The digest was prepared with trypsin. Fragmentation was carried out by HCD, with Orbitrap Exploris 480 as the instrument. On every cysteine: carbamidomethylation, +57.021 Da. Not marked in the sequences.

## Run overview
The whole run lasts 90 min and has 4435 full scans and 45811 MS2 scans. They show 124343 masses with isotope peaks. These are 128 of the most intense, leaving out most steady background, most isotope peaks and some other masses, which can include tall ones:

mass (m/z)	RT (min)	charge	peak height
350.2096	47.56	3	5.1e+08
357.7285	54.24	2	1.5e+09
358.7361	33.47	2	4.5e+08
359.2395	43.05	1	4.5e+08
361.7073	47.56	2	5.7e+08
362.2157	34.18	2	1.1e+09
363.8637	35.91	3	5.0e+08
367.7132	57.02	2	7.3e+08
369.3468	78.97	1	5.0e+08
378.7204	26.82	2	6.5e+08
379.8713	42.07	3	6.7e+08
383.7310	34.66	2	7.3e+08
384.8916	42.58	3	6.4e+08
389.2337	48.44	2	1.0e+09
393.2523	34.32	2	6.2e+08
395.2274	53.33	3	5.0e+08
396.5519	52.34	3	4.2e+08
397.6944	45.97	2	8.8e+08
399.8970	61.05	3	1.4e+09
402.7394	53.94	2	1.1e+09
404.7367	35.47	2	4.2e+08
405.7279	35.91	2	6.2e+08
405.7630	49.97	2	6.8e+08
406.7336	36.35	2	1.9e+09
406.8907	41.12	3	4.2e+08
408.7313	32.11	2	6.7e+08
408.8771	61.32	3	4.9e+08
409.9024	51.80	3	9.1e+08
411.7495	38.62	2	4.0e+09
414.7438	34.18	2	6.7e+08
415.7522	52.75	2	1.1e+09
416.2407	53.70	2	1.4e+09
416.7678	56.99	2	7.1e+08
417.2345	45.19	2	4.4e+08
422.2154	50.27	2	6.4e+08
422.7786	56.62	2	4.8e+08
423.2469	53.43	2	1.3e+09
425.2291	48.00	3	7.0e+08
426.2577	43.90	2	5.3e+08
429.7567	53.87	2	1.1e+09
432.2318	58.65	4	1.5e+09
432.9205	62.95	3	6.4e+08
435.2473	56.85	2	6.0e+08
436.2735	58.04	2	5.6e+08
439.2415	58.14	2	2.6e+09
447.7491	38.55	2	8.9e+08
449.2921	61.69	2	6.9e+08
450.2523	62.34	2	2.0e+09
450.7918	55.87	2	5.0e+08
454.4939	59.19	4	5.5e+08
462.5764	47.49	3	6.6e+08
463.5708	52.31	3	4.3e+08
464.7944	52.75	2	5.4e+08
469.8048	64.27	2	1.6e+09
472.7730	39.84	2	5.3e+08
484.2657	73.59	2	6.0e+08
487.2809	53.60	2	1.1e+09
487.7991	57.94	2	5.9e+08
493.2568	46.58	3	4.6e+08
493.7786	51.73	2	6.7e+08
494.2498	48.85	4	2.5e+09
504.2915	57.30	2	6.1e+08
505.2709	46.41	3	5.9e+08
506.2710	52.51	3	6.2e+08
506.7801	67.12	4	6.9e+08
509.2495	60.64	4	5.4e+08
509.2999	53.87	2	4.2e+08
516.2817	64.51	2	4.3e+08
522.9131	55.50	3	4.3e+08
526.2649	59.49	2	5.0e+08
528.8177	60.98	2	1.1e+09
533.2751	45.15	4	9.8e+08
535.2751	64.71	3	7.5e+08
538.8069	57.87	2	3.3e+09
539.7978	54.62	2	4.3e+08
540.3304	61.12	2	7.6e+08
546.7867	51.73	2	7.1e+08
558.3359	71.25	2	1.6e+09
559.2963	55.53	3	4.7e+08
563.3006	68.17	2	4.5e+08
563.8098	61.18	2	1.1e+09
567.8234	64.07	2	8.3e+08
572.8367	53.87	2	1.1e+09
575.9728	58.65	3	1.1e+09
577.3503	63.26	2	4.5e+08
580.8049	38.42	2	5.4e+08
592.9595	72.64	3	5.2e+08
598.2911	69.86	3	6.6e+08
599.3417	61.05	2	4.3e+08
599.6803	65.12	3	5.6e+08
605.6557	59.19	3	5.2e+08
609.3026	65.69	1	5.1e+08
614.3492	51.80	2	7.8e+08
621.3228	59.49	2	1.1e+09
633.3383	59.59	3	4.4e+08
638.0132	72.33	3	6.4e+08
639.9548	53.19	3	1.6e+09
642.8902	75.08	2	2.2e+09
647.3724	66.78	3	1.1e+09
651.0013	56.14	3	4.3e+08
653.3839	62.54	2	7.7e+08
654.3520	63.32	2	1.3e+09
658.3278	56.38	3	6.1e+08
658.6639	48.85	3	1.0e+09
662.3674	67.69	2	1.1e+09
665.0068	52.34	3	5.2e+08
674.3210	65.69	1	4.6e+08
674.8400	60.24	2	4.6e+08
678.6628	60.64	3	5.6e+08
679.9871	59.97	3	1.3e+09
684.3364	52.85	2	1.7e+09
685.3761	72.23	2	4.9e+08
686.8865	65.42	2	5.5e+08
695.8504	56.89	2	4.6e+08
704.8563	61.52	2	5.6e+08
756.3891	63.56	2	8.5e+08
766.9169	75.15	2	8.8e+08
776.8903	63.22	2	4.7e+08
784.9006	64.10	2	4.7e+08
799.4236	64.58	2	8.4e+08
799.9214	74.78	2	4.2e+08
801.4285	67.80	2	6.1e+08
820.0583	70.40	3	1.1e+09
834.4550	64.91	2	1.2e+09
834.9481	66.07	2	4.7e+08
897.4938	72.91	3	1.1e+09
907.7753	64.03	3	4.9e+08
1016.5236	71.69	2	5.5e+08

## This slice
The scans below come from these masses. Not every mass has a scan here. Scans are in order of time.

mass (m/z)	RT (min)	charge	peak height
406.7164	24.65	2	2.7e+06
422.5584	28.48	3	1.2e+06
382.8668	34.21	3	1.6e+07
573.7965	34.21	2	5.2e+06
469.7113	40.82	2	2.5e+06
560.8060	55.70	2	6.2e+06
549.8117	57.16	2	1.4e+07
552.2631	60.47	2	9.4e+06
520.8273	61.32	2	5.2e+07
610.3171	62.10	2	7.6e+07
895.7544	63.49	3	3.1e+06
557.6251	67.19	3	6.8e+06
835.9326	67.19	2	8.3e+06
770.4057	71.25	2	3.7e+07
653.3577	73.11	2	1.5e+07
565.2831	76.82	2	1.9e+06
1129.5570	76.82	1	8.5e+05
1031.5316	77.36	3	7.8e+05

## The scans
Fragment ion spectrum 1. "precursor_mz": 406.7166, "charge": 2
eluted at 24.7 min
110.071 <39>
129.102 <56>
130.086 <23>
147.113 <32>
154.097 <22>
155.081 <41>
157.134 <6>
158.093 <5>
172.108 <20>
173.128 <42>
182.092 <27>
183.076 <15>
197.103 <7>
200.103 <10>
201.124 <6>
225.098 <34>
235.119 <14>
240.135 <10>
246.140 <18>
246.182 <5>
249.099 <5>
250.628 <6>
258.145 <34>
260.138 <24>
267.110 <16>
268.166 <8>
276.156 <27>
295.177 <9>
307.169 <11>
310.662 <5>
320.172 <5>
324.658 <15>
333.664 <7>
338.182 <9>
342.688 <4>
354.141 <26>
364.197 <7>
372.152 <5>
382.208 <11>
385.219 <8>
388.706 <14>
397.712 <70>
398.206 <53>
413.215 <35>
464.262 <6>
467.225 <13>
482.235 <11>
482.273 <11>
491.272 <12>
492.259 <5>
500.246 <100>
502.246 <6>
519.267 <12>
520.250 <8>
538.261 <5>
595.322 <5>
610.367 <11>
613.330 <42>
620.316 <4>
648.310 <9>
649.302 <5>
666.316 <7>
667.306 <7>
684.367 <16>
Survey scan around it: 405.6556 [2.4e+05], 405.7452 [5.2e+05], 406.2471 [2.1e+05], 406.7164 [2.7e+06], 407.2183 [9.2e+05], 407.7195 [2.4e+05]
Labelled peaks:
- y1, 147.113
- y2, 276.156
- y3, 413.215
- y4, 500.246
- y4^2, 250.628
- y5, 613.330
- y5^2, 307.169
- y6, 684.367
- y6^2, 342.688
- b2, 200.103
- b6, 666.316
- b6^2, 333.664
- y1-H2O, 129.102
- y1-NH3, 130.086
- y2-H2O, 258.145
- y4-H2O, 482.235
- y5-H2O, 595.322
- b2-H2O, 182.092
- b2-NH3, 183.076
- b3-H2O, 295.177
- b4-H2O, 382.208
- b5-H2O, 519.267
- b5-NH3, 520.250
- b5-H2O^2, 260.138
- b6-H2O, 648.310
- b6-H2O^2, 324.658
- a2, 172.108
- p-H2O^2, 397.712
- p-NH3^2, 398.206
- internal-IS-CO, 173.128
- internal-SH-CO, 197.103
- internal-IS, 201.124
- internal-SH, 225.098
- internal-HE-H2O, 249.099
- internal-HE, 267.110
- internal-ISH-H2O, 320.172
- internal-ISH, 338.182
- internal-SHE, 354.141
- internal-ISHE, 467.225
- imm. H, 110.071
Candidate: QAISHEK (prob. 0.99)

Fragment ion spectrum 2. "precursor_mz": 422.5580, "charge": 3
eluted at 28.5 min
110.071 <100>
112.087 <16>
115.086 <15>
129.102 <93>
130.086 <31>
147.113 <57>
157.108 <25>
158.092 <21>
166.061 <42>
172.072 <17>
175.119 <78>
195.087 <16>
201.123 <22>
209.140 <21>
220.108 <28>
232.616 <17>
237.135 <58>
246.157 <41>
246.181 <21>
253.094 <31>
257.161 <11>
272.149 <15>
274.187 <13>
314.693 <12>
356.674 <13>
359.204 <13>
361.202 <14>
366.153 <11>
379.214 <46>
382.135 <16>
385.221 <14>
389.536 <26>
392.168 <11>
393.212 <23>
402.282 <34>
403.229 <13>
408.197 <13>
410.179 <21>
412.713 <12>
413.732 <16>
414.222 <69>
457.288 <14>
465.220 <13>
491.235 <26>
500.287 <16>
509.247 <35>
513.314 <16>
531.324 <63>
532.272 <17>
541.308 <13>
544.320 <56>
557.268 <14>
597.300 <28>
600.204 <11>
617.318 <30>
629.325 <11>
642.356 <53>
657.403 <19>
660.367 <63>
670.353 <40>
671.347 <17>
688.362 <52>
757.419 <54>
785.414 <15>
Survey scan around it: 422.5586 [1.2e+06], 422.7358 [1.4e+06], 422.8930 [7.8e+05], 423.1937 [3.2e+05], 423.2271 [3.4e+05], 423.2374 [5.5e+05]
Labelled peaks:
- y1, 147.113
- y3, 402.282
- y4, 531.324
- y5, 660.367
- y6, 757.419
- y6^2, 379.214
- y10^3, 389.536
- b2, 237.135
- b4, 408.197
- b5, 509.247
- y1-H2O, 129.102
- y1-NH3, 130.086
- y4-H2O, 513.314
- y4-H2O^2, 257.161
- y5-H2O, 642.356
- b5-H2O, 491.235
- a2, 209.140
- internal-EVR, 385.221
- internal-HGNT, 410.179
- imm. H, 110.071
- imm. R-NH3, 112.087
Candidate: VHGNTPEEVRK (prob. 0.99)

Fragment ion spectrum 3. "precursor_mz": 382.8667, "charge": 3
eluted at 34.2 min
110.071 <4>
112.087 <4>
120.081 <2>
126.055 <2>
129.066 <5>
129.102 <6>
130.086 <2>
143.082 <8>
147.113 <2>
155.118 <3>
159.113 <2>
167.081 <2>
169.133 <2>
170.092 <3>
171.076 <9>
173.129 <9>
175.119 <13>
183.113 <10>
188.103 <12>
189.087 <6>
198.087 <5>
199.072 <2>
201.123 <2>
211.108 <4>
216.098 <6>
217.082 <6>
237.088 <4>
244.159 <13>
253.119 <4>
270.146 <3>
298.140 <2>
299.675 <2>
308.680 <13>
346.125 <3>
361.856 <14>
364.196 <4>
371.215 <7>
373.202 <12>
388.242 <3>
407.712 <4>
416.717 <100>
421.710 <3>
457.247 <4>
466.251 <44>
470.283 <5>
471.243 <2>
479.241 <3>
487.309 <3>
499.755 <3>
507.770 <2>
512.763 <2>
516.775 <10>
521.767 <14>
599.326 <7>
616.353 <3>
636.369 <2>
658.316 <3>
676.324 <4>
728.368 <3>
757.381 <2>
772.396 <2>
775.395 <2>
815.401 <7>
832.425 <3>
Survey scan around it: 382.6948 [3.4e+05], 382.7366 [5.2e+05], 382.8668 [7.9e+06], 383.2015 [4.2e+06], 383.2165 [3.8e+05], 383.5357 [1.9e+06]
Labelled peaks:
- y1, 175.119
- y3, 388.242
- y4, 487.309
- y4^2, 244.159
- y5, 616.353
- y5^2, 308.680
- y6^2, 373.202
- y7, 832.425
- y7^2, 416.717
- y8^2, 466.251
- y9^2, 516.775
- b2, 216.098
- y3-NH3, 371.215
- y4-NH3, 470.283
- y5-NH3, 599.326
- y5-H2O^2, 299.675
- y6-NH3, 728.368
- y6-H2O^2, 364.196
- y7-NH3, 815.401
- y7-H2O^2, 407.712
- y8-H2O^2, 457.247
- y9-H2O^2, 507.770
- b2-H2O, 198.087
- b2-NH3, 199.072
- b3-NH3, 298.140
- a2, 188.103
- internal-TV-CO, 173.129
- internal-TV-H2O, 183.113
- internal-SE-CO, 189.087
- internal-TV, 201.123
- internal-SE, 217.082
- internal-SEE, 346.125
- imm. R-NH3, 112.087
Candidate: NTVSEEVGRR (prob. 0.99)

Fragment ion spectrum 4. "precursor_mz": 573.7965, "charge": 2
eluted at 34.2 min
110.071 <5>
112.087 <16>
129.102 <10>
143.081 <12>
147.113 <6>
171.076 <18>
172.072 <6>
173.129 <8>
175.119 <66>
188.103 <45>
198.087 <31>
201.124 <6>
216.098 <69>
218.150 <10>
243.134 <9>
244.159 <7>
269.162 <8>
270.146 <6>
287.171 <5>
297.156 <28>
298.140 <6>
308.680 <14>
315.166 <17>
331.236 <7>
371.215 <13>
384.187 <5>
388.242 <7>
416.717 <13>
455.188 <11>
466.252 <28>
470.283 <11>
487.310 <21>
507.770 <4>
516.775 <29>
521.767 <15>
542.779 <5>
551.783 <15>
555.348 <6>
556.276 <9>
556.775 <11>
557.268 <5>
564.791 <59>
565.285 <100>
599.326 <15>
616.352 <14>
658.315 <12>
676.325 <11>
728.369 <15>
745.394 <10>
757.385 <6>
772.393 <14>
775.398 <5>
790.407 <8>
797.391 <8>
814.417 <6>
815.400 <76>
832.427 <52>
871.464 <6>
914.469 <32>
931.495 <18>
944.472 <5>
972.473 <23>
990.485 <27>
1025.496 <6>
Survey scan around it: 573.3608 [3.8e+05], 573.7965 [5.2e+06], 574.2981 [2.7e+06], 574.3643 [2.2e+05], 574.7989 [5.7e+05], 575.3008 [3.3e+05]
Same neutral mass as scan 3, at another charge and at about the same time. The peaks in common include that scan's y3, y4, y5, y5^2, y7, y7^2, y8^2 and y9^2.
Labelled peaks:
- y1, 175.119
- y3, 388.242
- y4, 487.310
- y5, 616.352
- y5^2, 308.680
- y6, 745.394
- y7, 832.427
- y7^2, 416.717
- y8, 931.495
- y8^2, 466.252
- y9^2, 516.775
- b2, 216.098
- b3, 315.166
- b9, 972.473
- y3-NH3, 371.215
- y4-NH3, 470.283
- y5-NH3, 599.326
- y6-NH3, 728.369
- y7-H2O, 814.417
- y7-NH3, 815.400
- y8-NH3, 914.469
- y9-H2O^2, 507.770
- b2-H2O, 198.087
- b3-H2O, 297.156
- b3-NH3, 298.140
- b4-H2O, 384.187
- a2, 188.103
- a3, 287.171
- p-H2O^2, 564.791
- p-NH3^2, 565.285
- internal-TV-CO, 173.129
- internal-TV, 201.124
- imm. R-NH3, 112.087
Candidate: NTVSEEVGRR (prob. 0.99)

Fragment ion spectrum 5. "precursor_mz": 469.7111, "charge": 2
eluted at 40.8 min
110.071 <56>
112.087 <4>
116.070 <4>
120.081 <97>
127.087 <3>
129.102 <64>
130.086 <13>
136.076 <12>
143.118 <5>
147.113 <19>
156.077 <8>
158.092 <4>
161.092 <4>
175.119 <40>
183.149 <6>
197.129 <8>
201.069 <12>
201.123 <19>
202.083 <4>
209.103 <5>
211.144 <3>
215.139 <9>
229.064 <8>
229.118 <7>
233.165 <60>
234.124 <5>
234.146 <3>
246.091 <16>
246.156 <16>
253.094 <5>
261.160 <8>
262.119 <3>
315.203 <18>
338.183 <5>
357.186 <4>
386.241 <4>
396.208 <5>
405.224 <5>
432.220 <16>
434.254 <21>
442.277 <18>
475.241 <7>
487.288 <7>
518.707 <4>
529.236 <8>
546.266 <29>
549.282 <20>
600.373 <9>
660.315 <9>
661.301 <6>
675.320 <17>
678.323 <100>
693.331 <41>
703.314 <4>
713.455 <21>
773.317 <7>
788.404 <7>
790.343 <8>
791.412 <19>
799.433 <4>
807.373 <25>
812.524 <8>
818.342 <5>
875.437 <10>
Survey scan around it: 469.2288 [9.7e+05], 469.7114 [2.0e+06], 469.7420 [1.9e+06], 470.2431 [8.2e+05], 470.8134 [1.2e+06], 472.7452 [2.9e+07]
Labelled peaks:
- y1, 175.119
- y2, 246.156
- y4, 432.220
- y5, 546.266
- y6, 693.331
- y7, 807.373
- b2, 246.091
- y1-NH3, 158.092
- y3-H2O, 357.186
- y5-NH3, 529.236
- y6-H2O, 675.320
- y7-NH3, 790.343
- b2-NH3, 229.064
- imm. R-NH3, 112.087
- imm. F, 120.081
Candidate: MNFNGEAR (prob. 0.99)

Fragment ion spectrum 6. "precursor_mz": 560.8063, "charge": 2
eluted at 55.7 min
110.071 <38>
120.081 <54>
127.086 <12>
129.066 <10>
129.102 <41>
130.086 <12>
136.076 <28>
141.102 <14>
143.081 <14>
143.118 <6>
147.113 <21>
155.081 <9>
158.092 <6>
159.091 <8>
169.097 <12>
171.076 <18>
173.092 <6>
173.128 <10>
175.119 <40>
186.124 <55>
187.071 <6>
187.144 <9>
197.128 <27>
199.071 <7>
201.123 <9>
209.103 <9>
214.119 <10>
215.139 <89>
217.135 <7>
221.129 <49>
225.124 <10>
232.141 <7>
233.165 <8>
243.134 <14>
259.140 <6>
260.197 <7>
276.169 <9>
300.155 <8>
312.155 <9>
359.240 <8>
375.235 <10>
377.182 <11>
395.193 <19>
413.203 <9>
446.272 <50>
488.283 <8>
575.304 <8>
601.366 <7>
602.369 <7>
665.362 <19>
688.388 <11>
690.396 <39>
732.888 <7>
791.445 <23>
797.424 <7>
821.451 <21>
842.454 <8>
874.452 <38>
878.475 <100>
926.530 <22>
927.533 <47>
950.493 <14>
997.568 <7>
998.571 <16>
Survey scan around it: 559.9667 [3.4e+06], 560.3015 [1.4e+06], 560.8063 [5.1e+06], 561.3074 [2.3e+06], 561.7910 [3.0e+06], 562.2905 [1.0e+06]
Labelled peaks:
- y1, 175.119
- y2, 276.169
- y3, 375.235
- y4, 446.272
- y6, 690.396
- y7, 791.445
- y8, 878.475
- b2, 243.134
- y1-NH3, 158.092
- y2-NH3, 259.140
- b2-H2O, 225.124
- b3-H2O, 312.155
- b4-H2O, 413.203
- a2, 215.139
Candidate: EISTMIAVTR (prob. 0.99)

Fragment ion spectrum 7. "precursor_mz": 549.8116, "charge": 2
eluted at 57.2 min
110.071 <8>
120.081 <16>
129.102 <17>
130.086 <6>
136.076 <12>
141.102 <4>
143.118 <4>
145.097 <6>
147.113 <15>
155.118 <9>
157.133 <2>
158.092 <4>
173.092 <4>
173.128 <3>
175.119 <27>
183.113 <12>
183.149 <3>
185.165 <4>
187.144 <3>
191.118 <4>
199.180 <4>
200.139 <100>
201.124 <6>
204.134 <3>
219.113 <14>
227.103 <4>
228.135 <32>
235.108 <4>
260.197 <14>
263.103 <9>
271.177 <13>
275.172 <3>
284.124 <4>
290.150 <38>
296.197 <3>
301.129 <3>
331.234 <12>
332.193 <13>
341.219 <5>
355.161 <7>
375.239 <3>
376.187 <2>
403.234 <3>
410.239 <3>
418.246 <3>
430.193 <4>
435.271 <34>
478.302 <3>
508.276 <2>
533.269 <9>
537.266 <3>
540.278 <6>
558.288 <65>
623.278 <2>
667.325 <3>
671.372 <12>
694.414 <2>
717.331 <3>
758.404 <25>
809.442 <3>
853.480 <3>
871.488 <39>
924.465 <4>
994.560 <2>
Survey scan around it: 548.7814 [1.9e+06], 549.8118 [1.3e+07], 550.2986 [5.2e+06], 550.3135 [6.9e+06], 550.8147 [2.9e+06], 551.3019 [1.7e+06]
Labelled peaks:
- y1, 147.113
- y2, 204.134
- y3, 275.172
- y4, 332.193
- y6, 558.288
- y7, 671.372
- y8, 758.404
- y9, 871.488
- b2, 228.135
- b3, 341.219
- y1-H2O, 129.102
- y1-NH3, 130.086
- y6-H2O, 540.278
- y9-H2O, 853.480
- b4-H2O, 410.239
- a2, 200.139
- internal-LS-CO, 173.128
- internal-LS-H2O, 183.113
- internal-LS, 201.124
- internal-PE, 227.103
- internal-PEG, 284.124
- internal-PEGA, 355.161
Candidate: NILSLPEGAGK (prob. 0.99)

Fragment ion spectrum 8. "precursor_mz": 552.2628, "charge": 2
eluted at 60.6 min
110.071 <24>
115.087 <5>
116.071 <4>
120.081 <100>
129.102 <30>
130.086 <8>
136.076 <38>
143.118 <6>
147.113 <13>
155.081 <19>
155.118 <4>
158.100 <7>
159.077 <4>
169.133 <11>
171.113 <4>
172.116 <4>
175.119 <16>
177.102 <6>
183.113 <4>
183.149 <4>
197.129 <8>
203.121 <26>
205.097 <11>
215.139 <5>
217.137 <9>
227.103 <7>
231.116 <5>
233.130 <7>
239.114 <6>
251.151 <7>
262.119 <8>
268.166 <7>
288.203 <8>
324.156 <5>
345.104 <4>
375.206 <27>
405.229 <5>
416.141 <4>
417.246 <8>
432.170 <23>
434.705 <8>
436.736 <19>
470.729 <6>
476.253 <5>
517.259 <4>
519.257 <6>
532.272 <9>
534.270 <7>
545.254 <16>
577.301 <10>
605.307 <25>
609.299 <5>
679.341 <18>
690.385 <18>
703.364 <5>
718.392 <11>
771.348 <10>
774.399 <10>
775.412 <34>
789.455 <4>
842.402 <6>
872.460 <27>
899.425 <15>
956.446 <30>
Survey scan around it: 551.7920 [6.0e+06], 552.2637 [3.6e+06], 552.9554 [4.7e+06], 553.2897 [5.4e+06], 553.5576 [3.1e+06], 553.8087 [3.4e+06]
Labelled peaks:
- y1, 175.119
- y2, 288.203
- y3, 417.246
- y4, 532.272
- y5, 679.341
- y6, 842.402
- y7, 899.425
- y8, 956.446
- b2, 205.097
- b3, 262.119
- a2, 177.102
- imm. F, 120.081
- imm. Y, 136.076
Candidate: FGGYFDELR (prob. 0.99)

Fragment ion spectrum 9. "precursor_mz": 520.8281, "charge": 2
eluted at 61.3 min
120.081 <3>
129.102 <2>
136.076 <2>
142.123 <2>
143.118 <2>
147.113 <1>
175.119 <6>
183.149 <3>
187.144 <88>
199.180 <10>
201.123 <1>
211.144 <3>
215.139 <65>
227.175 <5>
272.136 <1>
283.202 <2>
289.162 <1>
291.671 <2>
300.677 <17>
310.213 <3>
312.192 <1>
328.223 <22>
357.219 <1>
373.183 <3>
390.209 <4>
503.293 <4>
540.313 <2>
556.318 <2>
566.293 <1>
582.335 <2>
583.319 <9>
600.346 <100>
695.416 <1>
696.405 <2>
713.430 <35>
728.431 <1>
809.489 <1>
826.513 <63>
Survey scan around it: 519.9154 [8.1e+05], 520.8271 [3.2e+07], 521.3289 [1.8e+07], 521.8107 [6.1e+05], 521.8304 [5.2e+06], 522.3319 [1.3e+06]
Labelled peaks:
- y1, 175.119
- y2, 289.162
- y3, 390.209
- y4, 503.293
- y5, 600.346
- y5^2, 300.677
- y6, 713.430
- y6^2, 357.219
- y7, 826.513
- b2, 215.139
- b3, 328.223
- y2-NH3, 272.136
- y3-NH3, 373.183
- y5-H2O, 582.335
- y5-NH3, 583.319
- y5-H2O^2, 291.671
- y6-H2O, 695.416
- y6-NH3, 696.405
- y7-NH3, 809.489
- b3-H2O, 310.213
- a2, 187.144
- internal-LP-CO, 183.149
- internal-II-CO, 199.180
- internal-LP, 211.144
- internal-II, 227.175
- internal-PLT, 312.192
Candidate: TIILPLTNR (prob. 0.99)

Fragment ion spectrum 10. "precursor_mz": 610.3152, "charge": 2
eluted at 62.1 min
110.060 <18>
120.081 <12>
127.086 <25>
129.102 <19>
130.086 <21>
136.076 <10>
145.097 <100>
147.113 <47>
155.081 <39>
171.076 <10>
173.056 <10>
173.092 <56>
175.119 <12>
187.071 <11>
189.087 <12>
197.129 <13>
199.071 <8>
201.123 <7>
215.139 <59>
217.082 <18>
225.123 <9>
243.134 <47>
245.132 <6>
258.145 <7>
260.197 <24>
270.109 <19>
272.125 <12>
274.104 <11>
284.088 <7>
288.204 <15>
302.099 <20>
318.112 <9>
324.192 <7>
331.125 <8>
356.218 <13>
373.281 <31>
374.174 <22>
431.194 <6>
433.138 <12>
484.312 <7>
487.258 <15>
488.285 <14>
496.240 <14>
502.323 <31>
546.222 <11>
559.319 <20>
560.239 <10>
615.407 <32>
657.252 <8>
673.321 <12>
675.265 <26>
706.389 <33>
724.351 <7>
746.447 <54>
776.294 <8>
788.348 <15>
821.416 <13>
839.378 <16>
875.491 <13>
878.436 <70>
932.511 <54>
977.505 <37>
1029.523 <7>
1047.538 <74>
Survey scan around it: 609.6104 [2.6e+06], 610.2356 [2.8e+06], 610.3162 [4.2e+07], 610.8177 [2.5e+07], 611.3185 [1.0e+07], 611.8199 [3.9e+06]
Labelled peaks:
- y1, 147.113
- y2, 260.197
- y3, 373.281
- y4, 502.323
- y5, 615.407
- y6, 746.447
- y7, 875.491
- y8, 932.511
- y9, 1047.538
- b2, 173.092
- y1-H2O, 129.102
- y1-NH3, 130.086
- y4-H2O, 484.312
- y9-H2O, 1029.523
- b2-H2O, 155.081
- b3-H2O, 270.109
- a2, 145.097
- internal-DG, 173.056
- internal-GE, 187.071
- internal-TD-CO, 189.087
- internal-TD-H2O, 199.071
- internal-LE-CO, 215.139
- internal-TD, 217.082
- internal-LE-H2O, 225.123
- internal-LE, 243.134
- internal-ML, 245.132
- internal-TDG, 274.104
- internal-DGE-H2O, 284.088
- internal-DGE, 302.099
- internal-GEM, 318.112
- internal-LEL, 356.218
- internal-EML, 374.174
- internal-GEML, 431.194
- internal-DGEM, 433.138
- internal-MLEL, 487.258
Candidate: ATDGEMLELIK (prob. 0.99)

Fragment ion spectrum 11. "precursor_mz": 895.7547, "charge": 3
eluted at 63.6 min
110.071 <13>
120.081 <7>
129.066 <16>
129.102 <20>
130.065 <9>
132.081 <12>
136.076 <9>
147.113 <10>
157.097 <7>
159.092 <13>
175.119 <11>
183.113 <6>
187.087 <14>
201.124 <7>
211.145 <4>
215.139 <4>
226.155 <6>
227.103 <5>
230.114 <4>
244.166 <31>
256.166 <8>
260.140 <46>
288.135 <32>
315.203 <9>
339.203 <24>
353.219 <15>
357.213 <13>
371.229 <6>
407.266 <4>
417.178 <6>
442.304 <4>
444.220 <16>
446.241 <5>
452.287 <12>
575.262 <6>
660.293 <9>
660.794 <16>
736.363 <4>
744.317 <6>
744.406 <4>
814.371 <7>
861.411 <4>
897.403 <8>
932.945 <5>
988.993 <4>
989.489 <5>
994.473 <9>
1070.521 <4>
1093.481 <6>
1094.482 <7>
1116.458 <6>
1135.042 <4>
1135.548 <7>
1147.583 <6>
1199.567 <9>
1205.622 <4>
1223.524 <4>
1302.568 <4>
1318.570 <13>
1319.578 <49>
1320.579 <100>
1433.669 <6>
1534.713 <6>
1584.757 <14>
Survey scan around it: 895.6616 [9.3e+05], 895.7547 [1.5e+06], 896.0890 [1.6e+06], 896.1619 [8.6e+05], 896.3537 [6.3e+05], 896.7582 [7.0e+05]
Labelled peaks:
- y1, 147.113
- y2, 244.166
- y3, 315.203
- y4, 446.241
- y7, 744.406
- y14, 1584.757
- y15^2, 861.411
- y18^2, 988.993
- y19^2, 1070.521
- y20^2, 1135.042
- y21^2, 1199.567
- b2, 288.135
- b3, 417.178
- y1-H2O, 129.102
- y2-H2O, 226.155
- a2, 260.140
- internal-LAA, 256.166
- imm. H, 110.071
- imm. Y, 136.076
- imm. W, 159.092
- y18^2 iso1, 989.489
- y20^2 iso1, 1135.548
Candidate: TWEEYLAAHPEIDEQEAQVMAPK (prob. 0.99)

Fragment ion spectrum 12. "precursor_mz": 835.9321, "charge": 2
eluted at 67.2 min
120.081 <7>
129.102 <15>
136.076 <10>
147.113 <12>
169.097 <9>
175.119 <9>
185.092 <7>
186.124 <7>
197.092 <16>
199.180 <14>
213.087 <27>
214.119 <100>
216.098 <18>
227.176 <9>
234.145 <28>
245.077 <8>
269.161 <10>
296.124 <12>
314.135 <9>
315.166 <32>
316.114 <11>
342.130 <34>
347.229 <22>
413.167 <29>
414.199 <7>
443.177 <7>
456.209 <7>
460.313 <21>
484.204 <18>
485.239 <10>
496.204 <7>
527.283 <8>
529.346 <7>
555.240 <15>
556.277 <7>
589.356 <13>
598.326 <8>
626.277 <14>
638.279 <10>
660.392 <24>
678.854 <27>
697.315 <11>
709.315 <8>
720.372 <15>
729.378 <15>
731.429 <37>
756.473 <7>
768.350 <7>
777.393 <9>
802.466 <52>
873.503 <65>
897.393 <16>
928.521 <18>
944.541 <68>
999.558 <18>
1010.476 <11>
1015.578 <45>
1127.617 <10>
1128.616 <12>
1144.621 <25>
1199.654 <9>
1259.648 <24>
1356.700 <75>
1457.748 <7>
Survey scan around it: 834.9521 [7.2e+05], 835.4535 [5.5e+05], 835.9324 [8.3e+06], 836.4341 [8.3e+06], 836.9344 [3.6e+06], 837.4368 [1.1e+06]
Labelled peaks:
- y1, 147.113
- y2, 234.145
- y3, 347.229
- y4, 460.313
- y5, 589.356
- y6, 660.392
- y7, 731.429
- y8, 802.466
- y9, 873.503
- y10, 944.541
- y11, 1015.578
- y12, 1144.621
- y13, 1259.648
- y14, 1356.700
- y14^2, 678.854
- y15, 1457.748
- y15^2, 729.378
- b2, 214.119
- b3, 315.166
- y1-H2O, 129.102
- y15-H2O^2, 720.372
- y16-H2O^2, 777.393
- b2-NH3, 197.092
- b6-H2O, 638.279
- b7-H2O, 709.315
- a2, 186.124
- internal-PD-CO, 185.092
- internal-IL-CO, 199.180
- internal-PD, 213.087
- internal-NT, 216.098
- internal-IL, 227.176
- internal-DE, 245.077
- internal-TPD-H2O, 296.124
- internal-TPD, 314.135
- internal-DEA, 316.114
- internal-PDE, 342.130
- internal-PDEA, 413.167
- internal-TPDE, 443.177
- internal-PDEAA, 484.204
- internal-PDEAAA, 555.240
Candidate: VNTPDEAAAAAAEILSK (prob. 0.99)

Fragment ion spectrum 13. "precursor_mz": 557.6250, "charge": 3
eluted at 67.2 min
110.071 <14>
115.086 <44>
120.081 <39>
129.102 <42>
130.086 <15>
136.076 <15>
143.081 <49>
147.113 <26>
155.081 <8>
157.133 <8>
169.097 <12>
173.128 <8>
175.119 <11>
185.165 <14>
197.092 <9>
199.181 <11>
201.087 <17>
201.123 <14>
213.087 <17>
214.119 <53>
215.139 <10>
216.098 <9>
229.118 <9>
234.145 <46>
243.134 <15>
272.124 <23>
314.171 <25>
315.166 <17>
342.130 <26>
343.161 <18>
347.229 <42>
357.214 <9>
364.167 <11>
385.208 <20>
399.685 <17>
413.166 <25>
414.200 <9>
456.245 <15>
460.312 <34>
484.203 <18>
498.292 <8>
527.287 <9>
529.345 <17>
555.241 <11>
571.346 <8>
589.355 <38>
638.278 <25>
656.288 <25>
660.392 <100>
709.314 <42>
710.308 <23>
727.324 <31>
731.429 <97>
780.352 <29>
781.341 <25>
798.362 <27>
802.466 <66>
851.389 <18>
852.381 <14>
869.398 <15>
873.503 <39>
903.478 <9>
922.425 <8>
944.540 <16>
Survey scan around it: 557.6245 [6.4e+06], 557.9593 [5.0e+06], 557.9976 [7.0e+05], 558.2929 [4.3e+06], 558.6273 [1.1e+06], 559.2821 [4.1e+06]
Same neutral mass as scan 12, in a different charge state and at about the same time. Shared peaks include scan 12's y3, y4, y5, y6, y7, y8, y9 and y10.
Labelled peaks:
- y1, 147.113
- y2, 234.145
- y3, 347.229
- y4, 460.312
- y5, 589.355
- y6, 660.392
- y7, 731.429
- y8, 802.466
- y9, 873.503
- y10, 944.540
- b2, 214.119
- b3, 315.166
- b6, 656.288
- b7, 727.324
- b8, 798.362
- b9, 869.398
- y1-H2O, 129.102
- y1-NH3, 130.086
- y5-H2O, 571.346
- y7-H2O^2, 357.214
- b2-NH3, 197.092
- b6-H2O, 638.278
- b7-H2O, 709.314
- b8-H2O, 780.352
- b8-NH3, 781.341
- b9-H2O, 851.389
- b10-H2O, 922.425
- internal-AA-CO, 115.086
- internal-AA, 143.081
- internal-LS-CO, 173.128
- internal-EA, 201.087
- internal-LS, 201.123
- internal-PD, 213.087
- internal-EI-CO, 215.139
- internal-NT, 216.098
- internal-EI, 243.134
- internal-EAA, 272.124
- internal-AEI, 314.171
- internal-PDE, 342.130
- internal-EAAA, 343.161
- internal-AAEI, 385.208
- internal-PDEA, 413.166
- internal-PDEAA, 484.203
- internal-PDEAAA, 555.241
Candidate: VNTPDEAAAAAAEILSK (prob. 0.99)

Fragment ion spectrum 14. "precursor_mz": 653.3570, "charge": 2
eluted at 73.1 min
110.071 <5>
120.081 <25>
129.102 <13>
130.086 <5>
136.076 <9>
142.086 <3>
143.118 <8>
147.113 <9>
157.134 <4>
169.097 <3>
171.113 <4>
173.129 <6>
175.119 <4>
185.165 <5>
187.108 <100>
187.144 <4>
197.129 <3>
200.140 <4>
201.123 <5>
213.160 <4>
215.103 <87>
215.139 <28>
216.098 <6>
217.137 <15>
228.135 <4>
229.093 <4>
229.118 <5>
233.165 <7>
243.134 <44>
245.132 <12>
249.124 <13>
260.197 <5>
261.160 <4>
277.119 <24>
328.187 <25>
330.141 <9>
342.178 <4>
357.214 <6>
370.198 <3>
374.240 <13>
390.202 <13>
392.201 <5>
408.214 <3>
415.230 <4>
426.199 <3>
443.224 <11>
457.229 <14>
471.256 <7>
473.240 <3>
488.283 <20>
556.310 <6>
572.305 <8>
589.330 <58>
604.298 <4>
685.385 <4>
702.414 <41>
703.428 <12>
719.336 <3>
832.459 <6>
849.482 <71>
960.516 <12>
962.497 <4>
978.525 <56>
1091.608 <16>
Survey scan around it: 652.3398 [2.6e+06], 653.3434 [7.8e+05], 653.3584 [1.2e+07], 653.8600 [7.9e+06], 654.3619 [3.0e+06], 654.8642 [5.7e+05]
Labelled peaks:
- y1, 147.113
- y2, 260.197
- y3, 374.240
- y4, 488.283
- y5, 589.330
- y6, 702.414
- y7, 849.482
- y8, 978.525
- y9, 1091.608
- b2, 215.103
- b3, 328.187
- b4, 457.229
- b5, 604.298
- y1-H2O, 129.102
- y1-NH3, 130.086
- y3-NH3, 357.214
- y4-NH3, 471.256
- y5-NH3, 572.305
- y6-NH3, 685.385
- y7-NH3, 832.459
- y8-H2O, 960.516
- a2, 187.108
- internal-VI-CO, 185.165
- internal-IT-CO, 187.144
- internal-IT-H2O, 197.129
- internal-NL-CO, 200.140
- internal-VI, 213.160
- internal-IT, 215.139
- internal-TN, 216.098
- internal-NL, 228.135
- internal-NN, 229.093
- internal-FI-CO, 233.165
- internal-IE, 243.134
- internal-EF-CO, 249.124
- internal-FI, 261.160
- internal-EF, 277.119
- internal-TNN, 330.141
- internal-NNL, 342.178
- internal-IEF, 390.202
- internal-ITNN, 443.224
- imm. F, 120.081
Candidate: DVIEFITNNLK (prob. 0.99)

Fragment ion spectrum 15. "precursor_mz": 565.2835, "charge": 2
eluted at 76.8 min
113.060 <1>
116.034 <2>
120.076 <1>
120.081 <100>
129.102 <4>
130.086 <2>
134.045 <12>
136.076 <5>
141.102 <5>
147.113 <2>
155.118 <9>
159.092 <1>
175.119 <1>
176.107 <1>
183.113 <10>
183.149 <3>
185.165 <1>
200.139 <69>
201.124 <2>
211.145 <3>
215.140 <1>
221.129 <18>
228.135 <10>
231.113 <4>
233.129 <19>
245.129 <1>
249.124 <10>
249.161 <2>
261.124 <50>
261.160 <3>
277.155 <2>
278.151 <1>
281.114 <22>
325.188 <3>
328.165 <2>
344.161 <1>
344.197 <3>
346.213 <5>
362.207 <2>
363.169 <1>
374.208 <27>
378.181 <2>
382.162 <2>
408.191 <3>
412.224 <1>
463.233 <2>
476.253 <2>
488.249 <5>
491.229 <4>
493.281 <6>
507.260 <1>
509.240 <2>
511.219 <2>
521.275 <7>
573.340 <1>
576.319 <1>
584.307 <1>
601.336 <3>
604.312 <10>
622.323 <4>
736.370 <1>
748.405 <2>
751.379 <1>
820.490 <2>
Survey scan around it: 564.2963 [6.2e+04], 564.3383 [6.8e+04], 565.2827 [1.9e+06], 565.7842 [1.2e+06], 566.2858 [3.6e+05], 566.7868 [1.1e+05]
Labelled peaks:
- y1, 134.045
- y2, 281.114
- y3, 382.162
- b2, 228.135
- b3, 325.188
- b4, 488.249
- b5, 601.336
- b6, 748.405
- y1-H2O, 116.034
- y4-H2O, 511.219
- b5-NH3, 584.307
- a2, 200.139
- a5, 573.340
- internal-IP-CO, 183.149
- internal-IP, 211.145
- internal-FT-CO, 221.129
- internal-FT-H2O, 231.113
- internal-PY-CO, 233.129
- internal-FT, 249.124
- internal-YI-CO, 249.161
- internal-PY, 261.124
- internal-IF, 261.160
- internal-YI, 277.155
- internal-IFT-H2O, 344.197
- internal-IFT, 362.207
- internal-IPY, 374.208
- internal-PYIF, 521.275
- internal-PYIFT, 622.323
- imm. F, 120.081
- imm. Y, 136.076
Candidate: NIPYIFTFD (prob. 0.99)

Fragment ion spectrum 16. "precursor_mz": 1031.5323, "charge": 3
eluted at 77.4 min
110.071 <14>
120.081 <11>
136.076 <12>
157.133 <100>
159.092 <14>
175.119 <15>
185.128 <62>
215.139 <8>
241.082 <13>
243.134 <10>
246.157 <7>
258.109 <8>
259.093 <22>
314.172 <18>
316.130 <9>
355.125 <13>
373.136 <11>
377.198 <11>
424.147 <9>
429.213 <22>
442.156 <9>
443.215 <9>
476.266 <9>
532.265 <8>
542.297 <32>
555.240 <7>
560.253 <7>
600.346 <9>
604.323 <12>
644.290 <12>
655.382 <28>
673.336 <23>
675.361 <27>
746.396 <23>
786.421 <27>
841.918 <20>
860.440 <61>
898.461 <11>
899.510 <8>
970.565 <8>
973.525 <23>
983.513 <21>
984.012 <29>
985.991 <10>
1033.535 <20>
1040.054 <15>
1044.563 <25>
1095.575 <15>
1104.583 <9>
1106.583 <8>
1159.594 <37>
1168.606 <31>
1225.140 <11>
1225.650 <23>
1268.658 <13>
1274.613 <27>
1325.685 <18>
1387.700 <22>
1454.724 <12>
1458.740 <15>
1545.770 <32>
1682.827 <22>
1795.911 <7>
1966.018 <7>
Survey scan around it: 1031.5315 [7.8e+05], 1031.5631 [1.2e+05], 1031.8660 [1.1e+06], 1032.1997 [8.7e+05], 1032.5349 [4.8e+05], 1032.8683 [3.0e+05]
Labelled peaks:
- y1, 175.119
- y2, 246.157
- y3, 377.198
- y4, 476.266
- y5, 604.323
- y6, 675.361
- y7, 746.396
- y8, 860.440
- y9, 973.525
- y10, 1044.563
- y11, 1159.594
- y12, 1274.613
- y13, 1387.700
- y14, 1458.740
- y15, 1545.770
- y16, 1682.827
- y16^2, 841.918
- y17, 1795.911
- y17^2, 898.461
- y19, 1966.018
- y19^2, 983.513
- y20^2, 1040.054
- y22^2, 1168.606
- y23^2, 1225.140
- y24^2, 1268.658
- y25^2, 1325.685
- y27^2, 1454.724
- b2, 185.128
- b3, 314.172
- b4, 443.215
- b6, 644.290
- y21-NH3^2, 1095.575
- a2, 157.133
- internal-IE-CO, 215.139
- internal-EE-H2O, 241.082
- internal-IE, 243.134
- internal-EQ, 258.109
- internal-EE, 259.093
- internal-EEN-H2O, 355.125
- internal-EEN, 373.136
- imm. H, 110.071
- y19^2 iso1, 984.012
- y23^2 iso1, 1225.650
Candidate: AIEENSIEQIGILHSALDDAINAAQVMAR (prob. 0.99)

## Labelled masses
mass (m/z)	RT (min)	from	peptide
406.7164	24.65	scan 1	QAISHEK
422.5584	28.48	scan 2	VHGNTPEEVRK
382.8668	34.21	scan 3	NTVSEEVGRR
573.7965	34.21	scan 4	NTVSEEVGRR
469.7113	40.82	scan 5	MNFNGEAR
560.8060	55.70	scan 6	EISTMIAVTR
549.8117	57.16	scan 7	NILSLPEGAGK
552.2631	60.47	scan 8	FGGYFDELR
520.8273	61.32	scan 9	TIILPLTNR
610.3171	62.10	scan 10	ATDGEMLELIK
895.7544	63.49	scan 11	TWEEYLAAHPEIDEQEAQVMAPK
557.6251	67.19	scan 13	VNTPDEAAAAAAEILSK
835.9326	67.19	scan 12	VNTPDEAAAAAAEILSK
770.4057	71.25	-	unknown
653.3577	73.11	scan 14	DVIEFITNNLK
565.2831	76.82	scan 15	NIPYIFTFD
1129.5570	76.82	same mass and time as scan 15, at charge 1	NIPYIFTFD
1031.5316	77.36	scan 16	AIEENSIEQIGILHSALDDAINAAQVMAR